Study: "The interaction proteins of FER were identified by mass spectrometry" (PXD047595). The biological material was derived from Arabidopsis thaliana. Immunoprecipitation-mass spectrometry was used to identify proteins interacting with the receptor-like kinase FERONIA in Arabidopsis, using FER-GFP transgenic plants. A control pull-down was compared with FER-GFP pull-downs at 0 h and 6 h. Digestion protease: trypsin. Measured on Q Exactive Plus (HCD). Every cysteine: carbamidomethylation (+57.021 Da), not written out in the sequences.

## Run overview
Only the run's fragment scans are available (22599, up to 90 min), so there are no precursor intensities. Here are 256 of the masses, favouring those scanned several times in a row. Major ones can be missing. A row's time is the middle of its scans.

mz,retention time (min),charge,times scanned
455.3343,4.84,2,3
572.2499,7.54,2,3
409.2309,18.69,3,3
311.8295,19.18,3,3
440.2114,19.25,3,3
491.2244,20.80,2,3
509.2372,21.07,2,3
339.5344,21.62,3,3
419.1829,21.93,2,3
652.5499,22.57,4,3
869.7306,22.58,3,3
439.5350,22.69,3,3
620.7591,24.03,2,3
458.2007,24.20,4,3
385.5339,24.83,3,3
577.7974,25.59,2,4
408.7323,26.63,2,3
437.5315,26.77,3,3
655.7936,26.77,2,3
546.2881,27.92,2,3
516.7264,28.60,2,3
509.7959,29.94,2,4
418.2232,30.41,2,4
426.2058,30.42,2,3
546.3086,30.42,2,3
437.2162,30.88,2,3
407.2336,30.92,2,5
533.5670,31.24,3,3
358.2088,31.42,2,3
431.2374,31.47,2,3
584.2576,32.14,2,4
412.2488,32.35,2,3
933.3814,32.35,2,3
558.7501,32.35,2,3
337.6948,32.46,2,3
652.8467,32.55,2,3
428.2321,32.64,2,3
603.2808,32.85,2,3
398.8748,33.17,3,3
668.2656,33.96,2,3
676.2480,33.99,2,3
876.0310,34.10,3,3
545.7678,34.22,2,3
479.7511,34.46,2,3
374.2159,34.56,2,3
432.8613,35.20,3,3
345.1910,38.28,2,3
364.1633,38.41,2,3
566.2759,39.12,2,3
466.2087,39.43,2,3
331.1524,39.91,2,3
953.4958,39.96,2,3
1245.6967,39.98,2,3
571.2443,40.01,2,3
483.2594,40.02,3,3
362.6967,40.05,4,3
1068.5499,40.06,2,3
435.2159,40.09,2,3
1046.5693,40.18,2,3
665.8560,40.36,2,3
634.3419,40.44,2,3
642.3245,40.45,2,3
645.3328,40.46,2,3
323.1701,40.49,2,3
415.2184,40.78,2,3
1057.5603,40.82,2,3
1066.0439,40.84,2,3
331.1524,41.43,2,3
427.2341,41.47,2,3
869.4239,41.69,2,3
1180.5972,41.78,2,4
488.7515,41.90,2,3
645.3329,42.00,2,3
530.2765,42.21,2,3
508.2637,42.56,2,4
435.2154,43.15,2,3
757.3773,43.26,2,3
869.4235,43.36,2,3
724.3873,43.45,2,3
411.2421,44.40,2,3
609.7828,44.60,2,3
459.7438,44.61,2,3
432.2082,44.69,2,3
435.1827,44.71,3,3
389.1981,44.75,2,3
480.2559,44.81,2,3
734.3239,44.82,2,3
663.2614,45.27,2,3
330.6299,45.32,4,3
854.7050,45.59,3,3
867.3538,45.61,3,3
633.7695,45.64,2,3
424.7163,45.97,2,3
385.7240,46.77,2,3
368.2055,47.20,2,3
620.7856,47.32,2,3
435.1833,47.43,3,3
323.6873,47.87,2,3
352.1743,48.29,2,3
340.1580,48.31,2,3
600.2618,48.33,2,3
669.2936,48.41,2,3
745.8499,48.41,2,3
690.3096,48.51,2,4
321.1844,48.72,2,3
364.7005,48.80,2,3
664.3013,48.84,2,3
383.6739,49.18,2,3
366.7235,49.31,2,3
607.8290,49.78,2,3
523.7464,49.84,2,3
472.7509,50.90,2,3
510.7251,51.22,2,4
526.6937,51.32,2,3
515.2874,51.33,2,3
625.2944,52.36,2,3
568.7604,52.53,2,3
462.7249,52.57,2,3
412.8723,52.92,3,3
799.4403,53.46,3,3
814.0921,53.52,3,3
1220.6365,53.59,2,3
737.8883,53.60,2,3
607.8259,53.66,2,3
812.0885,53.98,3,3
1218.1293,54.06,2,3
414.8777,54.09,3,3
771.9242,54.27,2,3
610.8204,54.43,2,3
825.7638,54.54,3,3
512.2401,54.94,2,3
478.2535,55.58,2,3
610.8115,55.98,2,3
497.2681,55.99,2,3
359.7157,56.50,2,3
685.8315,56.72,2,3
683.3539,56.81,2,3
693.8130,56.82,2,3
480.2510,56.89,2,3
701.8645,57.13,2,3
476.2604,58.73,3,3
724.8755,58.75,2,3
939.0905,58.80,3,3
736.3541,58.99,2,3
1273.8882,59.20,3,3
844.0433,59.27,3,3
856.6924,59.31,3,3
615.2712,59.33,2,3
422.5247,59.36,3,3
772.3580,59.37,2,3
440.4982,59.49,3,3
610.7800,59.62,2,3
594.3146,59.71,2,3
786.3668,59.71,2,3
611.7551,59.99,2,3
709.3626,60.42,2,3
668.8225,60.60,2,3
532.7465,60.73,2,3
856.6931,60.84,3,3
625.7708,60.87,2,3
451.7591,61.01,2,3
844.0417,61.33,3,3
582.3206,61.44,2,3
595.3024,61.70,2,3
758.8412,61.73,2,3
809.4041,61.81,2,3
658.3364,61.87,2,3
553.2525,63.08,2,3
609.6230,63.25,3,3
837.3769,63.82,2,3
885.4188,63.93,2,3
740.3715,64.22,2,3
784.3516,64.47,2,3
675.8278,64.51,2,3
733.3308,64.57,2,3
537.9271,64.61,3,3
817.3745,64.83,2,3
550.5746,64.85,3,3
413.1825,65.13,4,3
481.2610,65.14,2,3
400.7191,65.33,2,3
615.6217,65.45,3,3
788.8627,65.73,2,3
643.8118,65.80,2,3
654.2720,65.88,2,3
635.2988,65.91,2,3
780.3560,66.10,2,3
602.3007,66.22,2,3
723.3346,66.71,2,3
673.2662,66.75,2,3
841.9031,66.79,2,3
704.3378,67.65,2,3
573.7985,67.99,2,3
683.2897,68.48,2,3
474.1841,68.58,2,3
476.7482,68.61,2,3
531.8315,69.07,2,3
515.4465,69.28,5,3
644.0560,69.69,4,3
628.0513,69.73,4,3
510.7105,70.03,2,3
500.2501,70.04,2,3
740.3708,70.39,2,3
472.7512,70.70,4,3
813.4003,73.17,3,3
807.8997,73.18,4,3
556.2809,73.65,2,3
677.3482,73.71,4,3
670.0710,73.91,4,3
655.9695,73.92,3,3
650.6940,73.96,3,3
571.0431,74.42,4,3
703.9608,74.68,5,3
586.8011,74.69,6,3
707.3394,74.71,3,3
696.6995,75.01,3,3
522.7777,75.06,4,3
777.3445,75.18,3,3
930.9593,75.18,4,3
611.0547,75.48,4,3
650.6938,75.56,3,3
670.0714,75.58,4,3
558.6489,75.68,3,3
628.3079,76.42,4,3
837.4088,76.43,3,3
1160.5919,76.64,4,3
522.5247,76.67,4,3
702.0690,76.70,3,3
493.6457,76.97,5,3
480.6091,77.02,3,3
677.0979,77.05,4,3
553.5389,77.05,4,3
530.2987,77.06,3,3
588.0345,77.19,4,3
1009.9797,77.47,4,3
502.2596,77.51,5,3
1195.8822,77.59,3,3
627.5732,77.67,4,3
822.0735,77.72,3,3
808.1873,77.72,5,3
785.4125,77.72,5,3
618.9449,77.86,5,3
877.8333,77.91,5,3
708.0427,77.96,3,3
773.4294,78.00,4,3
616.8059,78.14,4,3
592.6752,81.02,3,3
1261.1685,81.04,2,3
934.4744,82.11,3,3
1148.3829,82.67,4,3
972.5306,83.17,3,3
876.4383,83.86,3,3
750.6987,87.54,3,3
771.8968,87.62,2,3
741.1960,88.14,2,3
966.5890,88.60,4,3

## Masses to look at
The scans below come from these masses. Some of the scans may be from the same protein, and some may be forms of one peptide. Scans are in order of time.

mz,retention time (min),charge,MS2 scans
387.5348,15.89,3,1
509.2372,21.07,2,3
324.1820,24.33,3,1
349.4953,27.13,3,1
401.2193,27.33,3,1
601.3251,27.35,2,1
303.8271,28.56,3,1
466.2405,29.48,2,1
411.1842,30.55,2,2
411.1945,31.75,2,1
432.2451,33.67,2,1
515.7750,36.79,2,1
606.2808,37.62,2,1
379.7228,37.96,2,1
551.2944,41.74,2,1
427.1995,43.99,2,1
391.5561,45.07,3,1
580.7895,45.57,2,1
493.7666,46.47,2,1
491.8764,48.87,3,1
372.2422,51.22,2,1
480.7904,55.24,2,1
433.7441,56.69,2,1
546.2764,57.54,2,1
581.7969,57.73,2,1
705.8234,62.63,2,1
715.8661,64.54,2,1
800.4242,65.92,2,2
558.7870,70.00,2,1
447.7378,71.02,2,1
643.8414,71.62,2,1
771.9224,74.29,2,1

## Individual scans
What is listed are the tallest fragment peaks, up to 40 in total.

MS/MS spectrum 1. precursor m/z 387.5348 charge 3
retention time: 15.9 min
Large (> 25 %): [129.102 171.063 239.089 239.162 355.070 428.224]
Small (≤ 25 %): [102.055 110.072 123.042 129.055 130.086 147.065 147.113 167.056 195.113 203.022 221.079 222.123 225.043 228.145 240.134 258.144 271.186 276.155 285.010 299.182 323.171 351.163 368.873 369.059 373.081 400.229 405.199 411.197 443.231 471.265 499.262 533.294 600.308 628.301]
Match: RAAEAEKEEK
Confidence: 0.99
Close rivals: none
Peak labels:
102.055  imm. E
129.102  y1-H2O
130.086  y1-NH3
147.113  y1
228.145  b2
258.144  y2-H2O
271.186  a3
276.155  y2
299.182  b3
400.229  a4
405.199  y3
411.197  b4-NH3
428.224  b4
443.231  b8++
471.265  a5
499.262  b5
533.294  y4
600.308  a6
628.301  b6

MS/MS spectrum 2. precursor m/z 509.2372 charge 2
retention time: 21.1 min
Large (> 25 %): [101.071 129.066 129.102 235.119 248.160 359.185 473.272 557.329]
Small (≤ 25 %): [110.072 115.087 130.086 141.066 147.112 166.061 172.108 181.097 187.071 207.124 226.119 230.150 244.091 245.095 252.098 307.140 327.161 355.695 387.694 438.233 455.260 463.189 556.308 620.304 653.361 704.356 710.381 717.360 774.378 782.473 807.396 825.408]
Match: GADGPM(ox)PQTK
Confidence: 0.99
Close rivals: none
Peak labels:
101.071  a2
129.066  b2
129.102  y1-H2O
130.086  y1-NH3
147.112  y1
187.071  internal AD
226.119  internal PQ
230.150  y2-H2O
244.091  b3
245.095  internal PM(ox)
248.160  y2
355.695  y7-CH4SO++
359.185  y6++
387.694  y7++
455.260  y4-H2O
473.272  y4
556.308  y5-CH4SO
620.304  y5
653.361  y6-CH4SO
710.381  y7-CH4SO
717.360  y6
774.378  y7
825.408  y8-CH4SO

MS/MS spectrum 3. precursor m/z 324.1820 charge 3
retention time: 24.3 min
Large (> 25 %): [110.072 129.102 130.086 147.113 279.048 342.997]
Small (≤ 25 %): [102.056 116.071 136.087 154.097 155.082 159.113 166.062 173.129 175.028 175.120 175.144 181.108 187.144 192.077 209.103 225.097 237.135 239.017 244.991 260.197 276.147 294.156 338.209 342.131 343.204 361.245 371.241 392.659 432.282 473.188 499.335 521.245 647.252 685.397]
Match: GVHSGTATLK
Confidence: 0.99
Close rivals: none
Peak labels:
110.072  imm. H
129.102  a2
130.086  y1-NH3
147.113  y1
225.097  internal HS
237.135  internal VH
260.197  y2
276.147  b3-H2O
294.156  b3
361.245  y3
432.282  y4
521.245  b6-H2O

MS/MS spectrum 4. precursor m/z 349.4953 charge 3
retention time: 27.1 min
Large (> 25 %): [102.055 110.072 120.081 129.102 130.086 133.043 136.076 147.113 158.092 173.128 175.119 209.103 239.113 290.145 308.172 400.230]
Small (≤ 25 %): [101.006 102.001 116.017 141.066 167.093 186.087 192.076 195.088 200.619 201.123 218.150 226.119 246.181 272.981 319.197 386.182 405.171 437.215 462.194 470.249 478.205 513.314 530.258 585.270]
Match: CPGHADYVK
Confidence: 0.35
Close rivals: none of these, probability 0.65
Peak labels:
110.072  imm. H
129.102  y1-H2O
130.086  y1-NH3
133.043  a1
136.076  imm. Y
147.113  y1
246.181  y2
478.205  internal PGHAD

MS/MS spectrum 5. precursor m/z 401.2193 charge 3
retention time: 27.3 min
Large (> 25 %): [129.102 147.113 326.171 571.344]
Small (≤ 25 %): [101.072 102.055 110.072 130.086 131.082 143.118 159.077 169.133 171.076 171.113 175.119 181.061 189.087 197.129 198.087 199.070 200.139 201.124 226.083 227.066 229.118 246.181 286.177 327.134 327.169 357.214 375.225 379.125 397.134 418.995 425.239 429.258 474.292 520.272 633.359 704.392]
Match: QDTSAKPVEVK
Confidence: 0.99
Close rivals: none
Peak labels:
101.072  a1
102.055  imm. E
129.102  y1-H2O
130.086  y1-NH3
147.113  y1
226.083  b2-H2O
227.066  b2-NH3
246.181  y2
286.177  y5++
326.171  internal PVE
327.134  b3-H2O
357.214  y3-H2O
375.225  y3
425.239  internal PVEV
429.258  y8++
474.292  y4
571.344  y5

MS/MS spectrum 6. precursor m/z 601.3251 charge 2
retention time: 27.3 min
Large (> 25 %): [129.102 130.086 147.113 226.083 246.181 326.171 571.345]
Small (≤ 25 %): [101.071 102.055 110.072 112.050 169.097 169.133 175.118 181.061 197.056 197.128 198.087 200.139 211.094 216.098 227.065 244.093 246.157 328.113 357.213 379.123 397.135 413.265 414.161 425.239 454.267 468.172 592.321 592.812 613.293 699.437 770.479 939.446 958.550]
The same neutral mass as scan 5, at another charge and at about the same time. Shared peaks include that scan's y1, y2 and y5.
Match: QDTSAKPVEVK
Confidence: 0.99
Close rivals: none
Peak labels:
101.071  a1
102.055  imm. E
129.102  y1-H2O
130.086  y1-NH3
147.113  y1
169.133  internal PV-CO
197.128  internal PV
200.139  internal AK
216.098  a2
226.083  b2-H2O
227.065  b2-NH3
244.093  b2
246.181  y2
326.171  internal PVE
328.113  b3-NH3
357.213  y3-H2O
414.161  b4-H2O
425.239  internal PVEV
454.267  internal KPVE
571.345  y5
592.321  precursor-H2O++
592.812  precursor-NH3++
613.293  b6-H2O
699.437  y6
770.479  y7
939.446  b9-NH3
958.550  y9

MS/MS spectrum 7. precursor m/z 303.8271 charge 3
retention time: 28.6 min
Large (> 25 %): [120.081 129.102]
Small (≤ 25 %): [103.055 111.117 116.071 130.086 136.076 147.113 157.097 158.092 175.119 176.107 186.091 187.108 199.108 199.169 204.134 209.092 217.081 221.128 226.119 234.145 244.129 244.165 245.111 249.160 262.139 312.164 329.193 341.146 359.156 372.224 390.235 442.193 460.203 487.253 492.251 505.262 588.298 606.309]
Match: KDDSIGFK
Confidence: 0.35
Close rivals: none of these, probability 0.65
Peak labels:
120.081  imm. F
129.102  y1-H2O
130.086  y1-NH3
147.113  y1
176.107  y3++
226.119  b2-H2O
244.129  b2
341.146  b3-H2O
359.156  b3

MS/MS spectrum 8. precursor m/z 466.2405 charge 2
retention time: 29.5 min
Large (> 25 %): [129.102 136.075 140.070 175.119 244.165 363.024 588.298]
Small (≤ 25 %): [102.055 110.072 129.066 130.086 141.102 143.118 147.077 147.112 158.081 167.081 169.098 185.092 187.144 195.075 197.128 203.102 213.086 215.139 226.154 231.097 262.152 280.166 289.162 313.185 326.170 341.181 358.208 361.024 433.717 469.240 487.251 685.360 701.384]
Match: ETLTENPK
Confidence: 0.99
Close rivals: none
Peak labels:
102.055  a1
129.102  y1-H2O
130.086  y1-NH3
147.112  y1
187.144  internal TL-CO
197.128  internal TL-H2O
203.102  a2
213.086  b2-H2O
215.139  internal TL
226.154  y2-H2O
231.097  b2
244.165  y2
326.170  b3-H2O
341.181  y3-NH3
358.208  y3
469.240  y4-H2O
487.251  y4
588.298  y5
701.384  y6

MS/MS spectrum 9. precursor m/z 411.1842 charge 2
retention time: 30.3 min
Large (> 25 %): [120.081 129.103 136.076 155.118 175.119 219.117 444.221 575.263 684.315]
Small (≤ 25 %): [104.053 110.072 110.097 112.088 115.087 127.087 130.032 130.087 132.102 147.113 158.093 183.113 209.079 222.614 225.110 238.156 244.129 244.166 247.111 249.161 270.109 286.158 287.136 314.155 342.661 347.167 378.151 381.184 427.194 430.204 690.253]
Match: M(ox)VMPGDR
Confidence: 0.95
Close rivals: none
Peak labels:
104.053  imm. M
112.088  imm. R-NH3
158.093  y1-NH3
175.119  y1
183.113  b2-CH4SO
219.117  a2
222.614  y4++
247.111  b2
270.109  internal PGD
314.155  b3-CH4SO
347.167  y3
378.151  b3
427.194  y4-NH3
444.221  y4
575.263  y5

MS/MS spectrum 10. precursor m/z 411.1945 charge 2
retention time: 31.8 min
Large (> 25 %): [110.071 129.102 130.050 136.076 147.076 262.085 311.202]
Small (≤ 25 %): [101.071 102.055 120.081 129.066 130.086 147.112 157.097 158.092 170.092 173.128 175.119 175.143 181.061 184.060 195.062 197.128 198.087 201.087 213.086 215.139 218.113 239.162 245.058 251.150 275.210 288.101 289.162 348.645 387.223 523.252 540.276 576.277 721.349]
Match: NM(ox)ITGAAQ
Confidence: 0.55
Close rivals: none of these, probability 0.45
Peak labels:
101.071  imm. Q
129.066  y1-H2O
130.050  y1-NH3
147.076  y1
198.087  b2-CH4SO
201.087  y2-NH3
218.113  y2
245.058  b2-NH3
262.085  b2
540.276  b6-CH4SO

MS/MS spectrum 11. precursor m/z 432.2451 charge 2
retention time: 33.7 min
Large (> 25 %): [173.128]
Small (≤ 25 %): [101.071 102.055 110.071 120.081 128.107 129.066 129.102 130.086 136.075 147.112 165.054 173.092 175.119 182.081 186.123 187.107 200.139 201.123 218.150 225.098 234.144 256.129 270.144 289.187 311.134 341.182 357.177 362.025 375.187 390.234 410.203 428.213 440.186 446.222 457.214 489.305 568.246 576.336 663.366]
Match: SISSVTAAK
Confidence: 0.99
Close rivals: none
Peak labels:
129.102  y1-H2O
130.086  y1-NH3
147.112  y1
173.092  internal TA
173.128  a2
187.107  y4-NH3++
200.139  y2-H2O
201.123  b2
218.150  y2
270.144  b3-H2O
289.187  y3
357.177  b4-H2O
375.187  b4
390.234  y4
489.305  y5
576.336  y6
663.366  y7

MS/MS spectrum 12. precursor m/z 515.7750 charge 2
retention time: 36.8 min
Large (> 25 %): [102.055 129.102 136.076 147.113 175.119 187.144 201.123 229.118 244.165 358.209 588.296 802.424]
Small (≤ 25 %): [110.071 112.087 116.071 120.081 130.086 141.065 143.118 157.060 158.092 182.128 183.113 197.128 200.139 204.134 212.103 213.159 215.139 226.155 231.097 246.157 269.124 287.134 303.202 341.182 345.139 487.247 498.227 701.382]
Against scan 8, this peptide measures about 99.07 Da heavier. Recurring here: scan 8's y1, y2, y3, y4, y5 and y6.
Match: VETLTENPK
Confidence: 0.99
Close rivals: none
Peak labels:
102.055  imm. E
129.102  y1-H2O
130.086  y1-NH3
147.113  y1
187.144  internal TL-CO
197.128  internal TL-H2O
201.123  a2
212.103  internal NP
215.139  internal TL
226.155  y2-H2O
229.118  b2
231.097  internal ET
244.165  y2
341.182  y3-NH3
345.139  internal TEN
358.209  y3
487.247  y4
588.296  y5
701.382  y6
802.424  y7

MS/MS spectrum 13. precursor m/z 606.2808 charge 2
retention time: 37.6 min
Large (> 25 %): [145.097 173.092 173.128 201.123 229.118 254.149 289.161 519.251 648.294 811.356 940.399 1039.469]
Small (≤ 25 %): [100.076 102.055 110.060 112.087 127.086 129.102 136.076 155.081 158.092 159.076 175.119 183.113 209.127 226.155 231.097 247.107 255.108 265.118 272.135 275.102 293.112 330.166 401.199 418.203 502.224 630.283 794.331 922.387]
Match: ATVEYETENR
Confidence: 0.99
Close rivals: none
Peak labels:
102.055  imm. E
112.087  imm. R-NH3
136.076  imm. Y
145.097  a2
155.081  b2-H2O
158.092  y1-NH3
173.092  b2
173.128  internal TV-CO
175.119  y1
183.113  internal TV-H2O
201.123  internal TV
229.118  internal VE
231.097  internal ET
254.149  b3-H2O
265.118  internal EY-CO
272.135  y2-NH3
275.102  internal EY-H2O
289.161  y2
293.112  internal EY
330.166  internal TVE
401.199  b4
418.203  y3
502.224  y4-NH3
519.251  y4
630.283  y5-H2O
648.294  y5
794.331  y6-NH3
811.356  y6
922.387  y7-H2O
940.399  y7
1039.469  y8

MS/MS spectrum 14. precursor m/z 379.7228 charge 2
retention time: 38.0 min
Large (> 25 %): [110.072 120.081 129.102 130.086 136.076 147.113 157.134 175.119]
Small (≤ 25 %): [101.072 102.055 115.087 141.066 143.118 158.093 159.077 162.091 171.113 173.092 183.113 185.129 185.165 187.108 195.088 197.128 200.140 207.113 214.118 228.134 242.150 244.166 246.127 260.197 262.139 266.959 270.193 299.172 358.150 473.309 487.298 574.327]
Match: ADVAAAIK
Confidence: 0.65
Close rivals: none of these, probability 0.35
Peak labels:
129.102  y1-H2O
130.086  y1-NH3
147.113  y1
159.077  a2
260.197  y2
473.309  y5

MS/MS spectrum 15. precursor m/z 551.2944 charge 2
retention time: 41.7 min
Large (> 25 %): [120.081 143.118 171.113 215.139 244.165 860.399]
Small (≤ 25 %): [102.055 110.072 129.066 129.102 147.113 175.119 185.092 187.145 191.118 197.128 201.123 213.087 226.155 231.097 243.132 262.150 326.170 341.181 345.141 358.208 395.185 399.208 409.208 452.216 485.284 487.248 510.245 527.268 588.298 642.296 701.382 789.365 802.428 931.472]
Against scan 12, this peptide measures about 71.04 Da heavier. Shared peaks include scan 12's y1, y2, y3, y4, y5, y6 and y7.
Match: AVETLTENPK
Confidence: 0.99
Close rivals: none
Peak labels:
102.055  imm. E
129.102  y1-H2O
143.118  a2
147.113  y1
171.113  b2
187.145  internal TL-CO
197.128  internal TL-H2O
213.087  internal ET-H2O
215.139  internal TL
226.155  y2-H2O
231.097  internal ET
244.165  y2
341.181  y3-NH3
345.141  internal TEN
358.208  y3
487.248  y4
588.298  y5
701.382  y6
802.428  y7
931.472  y8

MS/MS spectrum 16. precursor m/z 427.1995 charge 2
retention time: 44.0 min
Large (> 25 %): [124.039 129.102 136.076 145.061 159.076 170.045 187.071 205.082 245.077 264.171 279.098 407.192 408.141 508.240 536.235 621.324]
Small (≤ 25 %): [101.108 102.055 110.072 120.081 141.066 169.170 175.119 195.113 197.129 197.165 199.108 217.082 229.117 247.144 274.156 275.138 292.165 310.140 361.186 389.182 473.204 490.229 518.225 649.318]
Match: KYDEIDA
Confidence: 0.95
Close rivals: none
Peak labels:
101.108  a1
102.055  imm. E
136.076  imm. Y
187.071  y2-H2O
205.082  y2
264.171  a2
274.156  b2-H2O
275.138  b2-NH3
292.165  b2
389.182  b3-H2O
407.192  b3
408.141  internal YDE
508.240  a4
518.225  b4-H2O
536.235  b4
621.324  a5
649.318  b5

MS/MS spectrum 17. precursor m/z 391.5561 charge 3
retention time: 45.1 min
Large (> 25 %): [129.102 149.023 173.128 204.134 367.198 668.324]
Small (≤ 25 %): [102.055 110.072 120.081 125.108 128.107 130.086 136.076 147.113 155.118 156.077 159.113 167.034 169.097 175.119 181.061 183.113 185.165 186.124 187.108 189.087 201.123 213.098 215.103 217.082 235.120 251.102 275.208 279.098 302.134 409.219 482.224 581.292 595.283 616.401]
Match: KPHVNIGTIGH
Confidence: 0.45
Close rivals: none of these, probability 0.55
Peak labels:
110.072  imm. H
156.077  y1
213.098  y2
409.219  y4-H2O

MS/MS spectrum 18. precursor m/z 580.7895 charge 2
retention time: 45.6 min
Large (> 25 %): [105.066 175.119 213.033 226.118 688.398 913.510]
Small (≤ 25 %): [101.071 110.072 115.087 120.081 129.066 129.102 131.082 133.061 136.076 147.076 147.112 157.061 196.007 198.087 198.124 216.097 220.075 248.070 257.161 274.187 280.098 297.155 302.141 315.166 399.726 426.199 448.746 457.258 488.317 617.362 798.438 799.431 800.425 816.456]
Match: SCPQAETIVR
Confidence: 0.99
Close rivals: none
Peak labels:
101.071  imm. Q
175.119  y1
198.124  internal PQ-CO
220.075  a2
226.118  internal PQ
248.070  b2
257.161  y2-NH3
274.187  y2
297.155  internal PQA
399.726  y7-H2O++
426.199  internal PQAE
448.746  y8-NH3++
457.258  y8++
488.317  y4
617.362  y5
688.398  y6
798.438  y7-H2O
799.431  y7-NH3
816.456  y7
913.510  y8

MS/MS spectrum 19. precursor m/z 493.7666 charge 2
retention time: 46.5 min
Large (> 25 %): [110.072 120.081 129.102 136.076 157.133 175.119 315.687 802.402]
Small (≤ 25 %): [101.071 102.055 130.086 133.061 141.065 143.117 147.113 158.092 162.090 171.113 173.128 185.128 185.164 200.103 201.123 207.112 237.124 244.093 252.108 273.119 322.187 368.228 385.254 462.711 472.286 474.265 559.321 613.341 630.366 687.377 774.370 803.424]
Match: ALDQSSPLR
Confidence: 0.99
Close rivals: none
Peak labels:
101.071  imm. Q
157.133  a2
158.092  y1-NH3
175.119  y1
185.128  b2
368.228  y3-NH3
385.254  y3
472.286  y4
559.321  y5
687.377  y6
802.402  y7

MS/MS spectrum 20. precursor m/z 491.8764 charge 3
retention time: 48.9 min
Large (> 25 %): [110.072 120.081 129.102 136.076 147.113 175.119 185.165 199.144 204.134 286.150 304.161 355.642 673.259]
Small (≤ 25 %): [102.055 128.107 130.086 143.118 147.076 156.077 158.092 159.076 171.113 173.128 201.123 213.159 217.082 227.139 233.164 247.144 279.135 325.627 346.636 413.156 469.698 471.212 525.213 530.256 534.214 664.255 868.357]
Match: KYDEIDAAPEER plus a calcium ion in place of two protons (+37.947 Da), site not determined
Confidence: 0.90
Close rivals: none
Peak labels:
102.055  imm. E
136.076  imm. Y
158.092  y1-NH3
175.119  y1
286.150  y2-H2O
304.161  y2
413.156  y7++
469.698  y8++
525.213  y9-H2O++
530.256  y4
534.214  y9++
664.255  y11-H2O++
673.259  y11++

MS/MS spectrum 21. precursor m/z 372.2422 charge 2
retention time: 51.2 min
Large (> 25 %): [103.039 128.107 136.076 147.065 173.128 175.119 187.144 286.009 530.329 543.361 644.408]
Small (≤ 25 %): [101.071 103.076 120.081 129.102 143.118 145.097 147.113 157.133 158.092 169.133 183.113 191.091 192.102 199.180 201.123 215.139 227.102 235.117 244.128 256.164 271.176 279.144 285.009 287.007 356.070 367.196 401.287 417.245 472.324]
Match: VTAALLR
Confidence: 0.99
Close rivals: none
Peak labels:
158.092  y1-NH3
173.128  a2
175.119  y1
183.113  b2-H2O
201.123  b2
244.128  internal TAA
256.164  internal AAL
271.176  y2-NH3
401.287  y3
472.324  y4
543.361  y5
644.408  y6

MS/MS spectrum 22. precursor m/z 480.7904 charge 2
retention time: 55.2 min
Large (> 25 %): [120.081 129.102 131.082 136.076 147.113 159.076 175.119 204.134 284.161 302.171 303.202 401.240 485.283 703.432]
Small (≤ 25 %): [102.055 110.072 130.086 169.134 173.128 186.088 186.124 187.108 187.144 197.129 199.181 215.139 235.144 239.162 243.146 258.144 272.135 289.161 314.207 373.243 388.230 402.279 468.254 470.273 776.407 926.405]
Match: TGVSTLVVGK
Confidence: 0.99
Close rivals: none
Peak labels:
129.102  y1-H2O
130.086  y1-NH3
131.082  a2
147.113  y1
159.076  b2
186.124  y2-H2O
187.108  y2-NH3
204.134  y2
258.144  b3
284.161  internal STL-H2O
302.171  internal STL
303.202  y3
314.207  internal TLV
401.240  internal VSTL
703.432  y7

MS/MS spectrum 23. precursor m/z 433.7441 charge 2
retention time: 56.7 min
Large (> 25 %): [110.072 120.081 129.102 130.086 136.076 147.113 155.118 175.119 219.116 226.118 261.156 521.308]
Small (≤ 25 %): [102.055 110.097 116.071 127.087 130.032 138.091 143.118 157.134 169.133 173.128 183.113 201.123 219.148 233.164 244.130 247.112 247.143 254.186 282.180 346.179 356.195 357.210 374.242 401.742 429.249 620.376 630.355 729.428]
Match: M(ox)VVFLNK
Confidence: 0.99
Close rivals: none
Peak labels:
120.081  imm. F
129.102  y1-H2O
130.086  y1-NH3
147.113  y1
183.113  b2-CH4SO
219.116  a2
219.148  internal VF-CO
244.130  y2-NH3
247.112  b2
247.143  internal VF
261.156  y2
282.180  b3-CH4SO
346.179  b3
357.210  y3-NH3
374.242  y3
401.742  precursor-CH4SO++
429.249  b4-CH4SO
521.308  y4
620.376  y5

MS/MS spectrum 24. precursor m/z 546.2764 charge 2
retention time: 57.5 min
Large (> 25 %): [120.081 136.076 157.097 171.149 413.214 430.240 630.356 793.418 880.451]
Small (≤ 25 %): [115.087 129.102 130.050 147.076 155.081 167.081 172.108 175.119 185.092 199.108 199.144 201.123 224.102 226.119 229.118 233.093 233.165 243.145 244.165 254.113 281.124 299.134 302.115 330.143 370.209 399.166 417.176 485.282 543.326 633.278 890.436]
Match: GGPSYSIPTGR
Confidence: 0.99
Close rivals: none
Peak labels:
136.076  imm. Y
155.081  internal GP
157.097  internal PS-CO
167.081  internal PS-H2O
175.119  y1
185.092  internal PS
199.108  internal PT
201.123  internal SI
281.124  b4-H2O
299.134  b4
413.214  y4-NH3
430.240  y4
543.326  y5
630.356  y6
793.418  y7
880.451  y8

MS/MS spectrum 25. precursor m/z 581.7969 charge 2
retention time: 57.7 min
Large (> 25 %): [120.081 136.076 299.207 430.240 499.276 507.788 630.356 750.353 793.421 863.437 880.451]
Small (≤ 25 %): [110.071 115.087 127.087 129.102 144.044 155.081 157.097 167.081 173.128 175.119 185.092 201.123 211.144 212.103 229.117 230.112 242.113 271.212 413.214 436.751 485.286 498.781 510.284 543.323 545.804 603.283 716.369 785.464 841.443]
Compared with scan 24, this peptide measures about 71.04 Da heavier. The peaks in common include that scan's y1, y4, y5, y6, y7 and y8.
Match: AGGPSYSIPTGR
Confidence: 0.99
Close rivals: none
Peak labels:
136.076  imm. Y
175.119  y1
212.103  internal GGP
242.113  internal GPS
413.214  y4-NH3
430.240  y4
543.323  y5
630.356  y6
793.421  y7
880.451  y8

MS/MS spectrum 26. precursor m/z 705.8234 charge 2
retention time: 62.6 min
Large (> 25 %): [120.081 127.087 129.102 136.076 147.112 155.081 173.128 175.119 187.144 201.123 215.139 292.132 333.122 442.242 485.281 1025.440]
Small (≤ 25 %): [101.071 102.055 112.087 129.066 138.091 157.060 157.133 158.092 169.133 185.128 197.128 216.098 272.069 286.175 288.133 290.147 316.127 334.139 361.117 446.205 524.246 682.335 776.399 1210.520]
Match: TVGQGNCGLFSDR
Confidence: 0.70
Close rivals: none of these, probability 0.30
Peak labels:
101.071  imm. Q
112.087  imm. R-NH3
120.081  imm. F
158.092  y1-NH3
173.128  a2
175.119  y1
201.123  b2
290.147  y2
524.246  y4
1025.440  y9
1210.520  y11

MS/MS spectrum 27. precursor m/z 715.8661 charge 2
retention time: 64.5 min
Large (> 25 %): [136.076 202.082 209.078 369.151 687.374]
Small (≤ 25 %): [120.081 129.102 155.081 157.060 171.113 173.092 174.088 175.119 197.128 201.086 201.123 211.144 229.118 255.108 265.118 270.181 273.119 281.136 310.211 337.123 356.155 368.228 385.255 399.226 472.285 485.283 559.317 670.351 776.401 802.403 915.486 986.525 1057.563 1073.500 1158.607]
Relative to scan 19, the neutral mass is about 444.20 Da heavier. Recurring here: that scan's y1, y3, y4, y5, y6 and y7.
Match: NSATAALDQSSPLR
Confidence: 0.99
Close rivals: none
Peak labels:
174.088  a2
175.119  y1
202.082  b2
255.108  b3-H2O
273.119  b3
356.155  b4-H2O
368.228  y3-NH3
385.255  y3
472.285  y4
559.317  y5
670.351  y6-NH3
687.374  y6
802.403  y7
915.486  y8
986.525  y9
1057.563  y10
1158.607  y11

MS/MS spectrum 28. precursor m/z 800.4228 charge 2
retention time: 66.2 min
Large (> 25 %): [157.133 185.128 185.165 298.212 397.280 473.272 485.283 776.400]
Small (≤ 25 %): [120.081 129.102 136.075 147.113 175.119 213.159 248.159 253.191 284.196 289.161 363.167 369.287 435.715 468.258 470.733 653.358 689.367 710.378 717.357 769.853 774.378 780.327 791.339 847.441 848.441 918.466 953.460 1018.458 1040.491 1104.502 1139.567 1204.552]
Compared with scan 2, this peptide measures about 582.37 Da heavier. Recurring here: scan 2's y1, y2, y4, y6 and y7.
Match: AILVVSGADGPM(ox)PQTK
Confidence: 0.98
Close rivals: none
Peak labels:
129.102  y1-H2O
147.113  y1
157.133  a2
185.128  b2
185.165  internal LV-CO
213.159  internal LV
248.159  y2
298.212  b3
369.287  a4
397.280  b4
473.272  y4
653.358  y6-CH4SO
710.378  y7-CH4SO
717.357  y6
774.378  y7
1104.502  y11
1139.567  y12-CH4SO

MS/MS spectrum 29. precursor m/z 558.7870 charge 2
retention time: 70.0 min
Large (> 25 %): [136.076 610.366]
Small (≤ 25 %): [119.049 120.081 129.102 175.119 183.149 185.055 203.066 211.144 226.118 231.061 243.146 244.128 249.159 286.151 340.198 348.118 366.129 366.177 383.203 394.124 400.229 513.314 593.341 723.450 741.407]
Match: DDYIPIPQR
Confidence: 0.99
Close rivals: none
Peak labels:
136.076  imm. Y
175.119  y1
183.149  internal IP-CO
203.066  a2
211.144  internal IP
226.118  internal PQ
231.061  b2
286.151  y2-NH3
366.129  a3
383.203  y3-NH3
394.124  b3
400.229  y3
513.314  y4
593.341  y5-NH3
610.366  y5
723.450  y6

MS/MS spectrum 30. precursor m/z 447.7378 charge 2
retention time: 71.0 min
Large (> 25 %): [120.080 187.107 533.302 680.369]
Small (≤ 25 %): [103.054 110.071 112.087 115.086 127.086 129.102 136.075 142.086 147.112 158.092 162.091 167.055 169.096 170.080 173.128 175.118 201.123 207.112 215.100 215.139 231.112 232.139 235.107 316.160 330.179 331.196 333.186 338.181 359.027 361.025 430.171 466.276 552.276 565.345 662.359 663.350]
Match: DVFSITGR
Confidence: 0.99
Close rivals: none
Peak labels:
112.087  imm. R-NH3
120.080  imm. F
158.092  y1-NH3
173.128  internal SI-CO
175.118  y1
187.107  a2
201.123  internal SI
207.112  internal FS-CO
215.100  b2
215.139  internal IT
232.139  y2
235.107  internal FS
316.160  y3-NH3
333.186  y3
533.302  y5
662.359  y6-H2O
680.369  y6

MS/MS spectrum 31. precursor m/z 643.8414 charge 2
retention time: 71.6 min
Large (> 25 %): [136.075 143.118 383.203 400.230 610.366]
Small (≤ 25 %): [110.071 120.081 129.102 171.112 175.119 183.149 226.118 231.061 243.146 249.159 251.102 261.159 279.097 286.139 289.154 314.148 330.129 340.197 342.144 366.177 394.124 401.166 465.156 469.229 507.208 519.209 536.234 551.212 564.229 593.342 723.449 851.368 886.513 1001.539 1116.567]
Compared with scan 29, the neutral mass is about 170.11 Da heavier. Recurring here: scan 29's y1, y3, y5 and y6. Shifted by that mass: scan 29's b2 to 401.166 (b4 here), b3 to 564.229 (b5 here).
Match: AVDDYIPIPQR
Confidence: 0.99
Close rivals: none
Peak labels:
136.075  imm. Y
143.118  a2
171.112  b2
175.119  y1
226.118  internal PQ
231.061  internal DD
251.102  internal DY-CO
279.097  internal DY
286.139  b3
330.129  internal VDD
383.203  y3-NH3
394.124  internal DDY
400.230  y3
401.166  b4
507.208  internal DDYI
536.234  a5
564.229  b5
593.342  y5-NH3
610.366  y5
723.449  y6
886.513  y7
1001.539  y8
1116.567  y9

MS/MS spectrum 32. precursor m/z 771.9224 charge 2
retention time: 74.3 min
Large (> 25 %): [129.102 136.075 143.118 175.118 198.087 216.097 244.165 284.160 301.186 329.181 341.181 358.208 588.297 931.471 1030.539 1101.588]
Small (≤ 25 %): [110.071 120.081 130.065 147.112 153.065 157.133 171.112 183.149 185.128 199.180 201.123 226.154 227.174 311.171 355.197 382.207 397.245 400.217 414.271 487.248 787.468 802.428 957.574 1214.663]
Compared with scan 15, this peptide measures about 441.26 Da heavier. Recurring here: that scan's y1, y2, y3, y4, y5, y7 and y8.
Match: GSALLAVETLTENPK
Confidence: 0.99
Close rivals: none
Peak labels:
129.102  y1-H2O
143.118  internal AV-CO
147.112  y1
157.133  internal AL-CO
171.112  internal AV
185.128  internal AL
198.087  b3-H2O
199.180  internal LL-CO
216.097  b3
226.154  y2-H2O
227.174  internal LL
244.165  y2
301.186  a4
311.171  b4-H2O
329.181  b4
341.181  y3-NH3
358.208  y3
487.248  y4
588.297  y5
802.428  y7
931.471  y8
1030.539  y9
1214.663  y11

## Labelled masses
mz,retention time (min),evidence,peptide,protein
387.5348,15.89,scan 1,RAAEAEKEEK,RPL13B (or a close relative)
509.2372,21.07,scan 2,GADGPM(ox)PQTK,TUFA
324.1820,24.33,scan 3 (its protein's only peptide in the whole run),GVHSGTATLK,TSB1 (or a close relative) (rests on one peptide)
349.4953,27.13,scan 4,CPGHADYVK (only a guess),"TUFA, if the peptide is right"
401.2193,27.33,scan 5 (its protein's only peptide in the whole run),QDTSAKPVEVK,COX6B-1 (rests on one peptide)
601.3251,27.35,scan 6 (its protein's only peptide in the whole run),QDTSAKPVEVK,COX6B-1 (rests on one peptide)
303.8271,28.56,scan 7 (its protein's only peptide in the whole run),KDDSIGFK (only a guess),"DGP3, if the peptide is right (rests on one peptide)"
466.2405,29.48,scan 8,ETLTENPK,TUFA
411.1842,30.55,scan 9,M(ox)VMPGDR,TUFA
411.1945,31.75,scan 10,NM(ox)ITGAAQ (uncertain),"TUFA, if the peptide is right"
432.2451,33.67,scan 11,SISSVTAAK,EXL4
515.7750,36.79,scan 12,VETLTENPK,TUFA
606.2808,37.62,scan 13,ATVEYETENR,TUFA
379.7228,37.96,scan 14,ADVAAAIK (uncertain),"PED1 (or a close relative), if the peptide is right"
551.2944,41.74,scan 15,AVETLTENPK,TUFA
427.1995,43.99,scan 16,KYDEIDA,TUFA
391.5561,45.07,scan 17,KPHVNIGTIGH (only a guess),"TUFA, if the peptide is right"
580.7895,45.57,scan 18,SCPQAETIVR,PER57
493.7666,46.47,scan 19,ALDQSSPLR,PER57
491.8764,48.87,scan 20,KYDEIDAAPEER with a calcium ion in place of two protons (+37.947 Da) (unlocalised),TUFA
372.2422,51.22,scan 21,VTAALLR,PER57 (or a close relative)
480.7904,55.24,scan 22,TGVSTLVVGK,EXL4
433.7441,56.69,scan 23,M(ox)VVFLNK,TUFA
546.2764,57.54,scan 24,GGPSYSIPTGR,PER57
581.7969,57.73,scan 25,AGGPSYSIPTGR,PER57
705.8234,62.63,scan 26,TVGQGNCGLFSDR (uncertain),"PER57, if the peptide is right"
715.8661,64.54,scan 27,NSATAALDQSSPLR,PER57
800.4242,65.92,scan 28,AILVVSGADGPM(ox)PQTK,TUFA
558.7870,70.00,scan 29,DDYIPIPQR,TUFA
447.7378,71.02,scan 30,DVFSITGR,TUFA
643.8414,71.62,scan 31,AVDDYIPIPQR,TUFA
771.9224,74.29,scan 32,GSALLAVETLTENPK,TUFA

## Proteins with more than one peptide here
- Scans 2, 8, 9, 12, 13, 15, 16, 20, 23, 28, 29, 30, 31 and 32: 14 peptides of Elongation factor Tu, chloroplastic (TUFA, P17745). These scans cover residues 113-124, 133-142, 169-184, 198-204, 240-254, 272-282, 294-301 and 432-438 of its 476 residues. Scans 4, 10 and 17 may belong here too.
- Scans 11 and 22: 2 peptides of Protein EXORDIUM-like 4 (EXL4, Q9FY71). These scans cover residues 60-68 and 84-93 of its 278 residues.
- Scans 18, 19, 21, 24, 25 and 27: 6 peptides of Peroxidase 57 (PER57, Q43729). These scans cover residues 32-41, 54-60, 130-141 and 226-239 of its 313 residues. 1 of the peptides could also come from a close relative. Scan 26 may belong here too.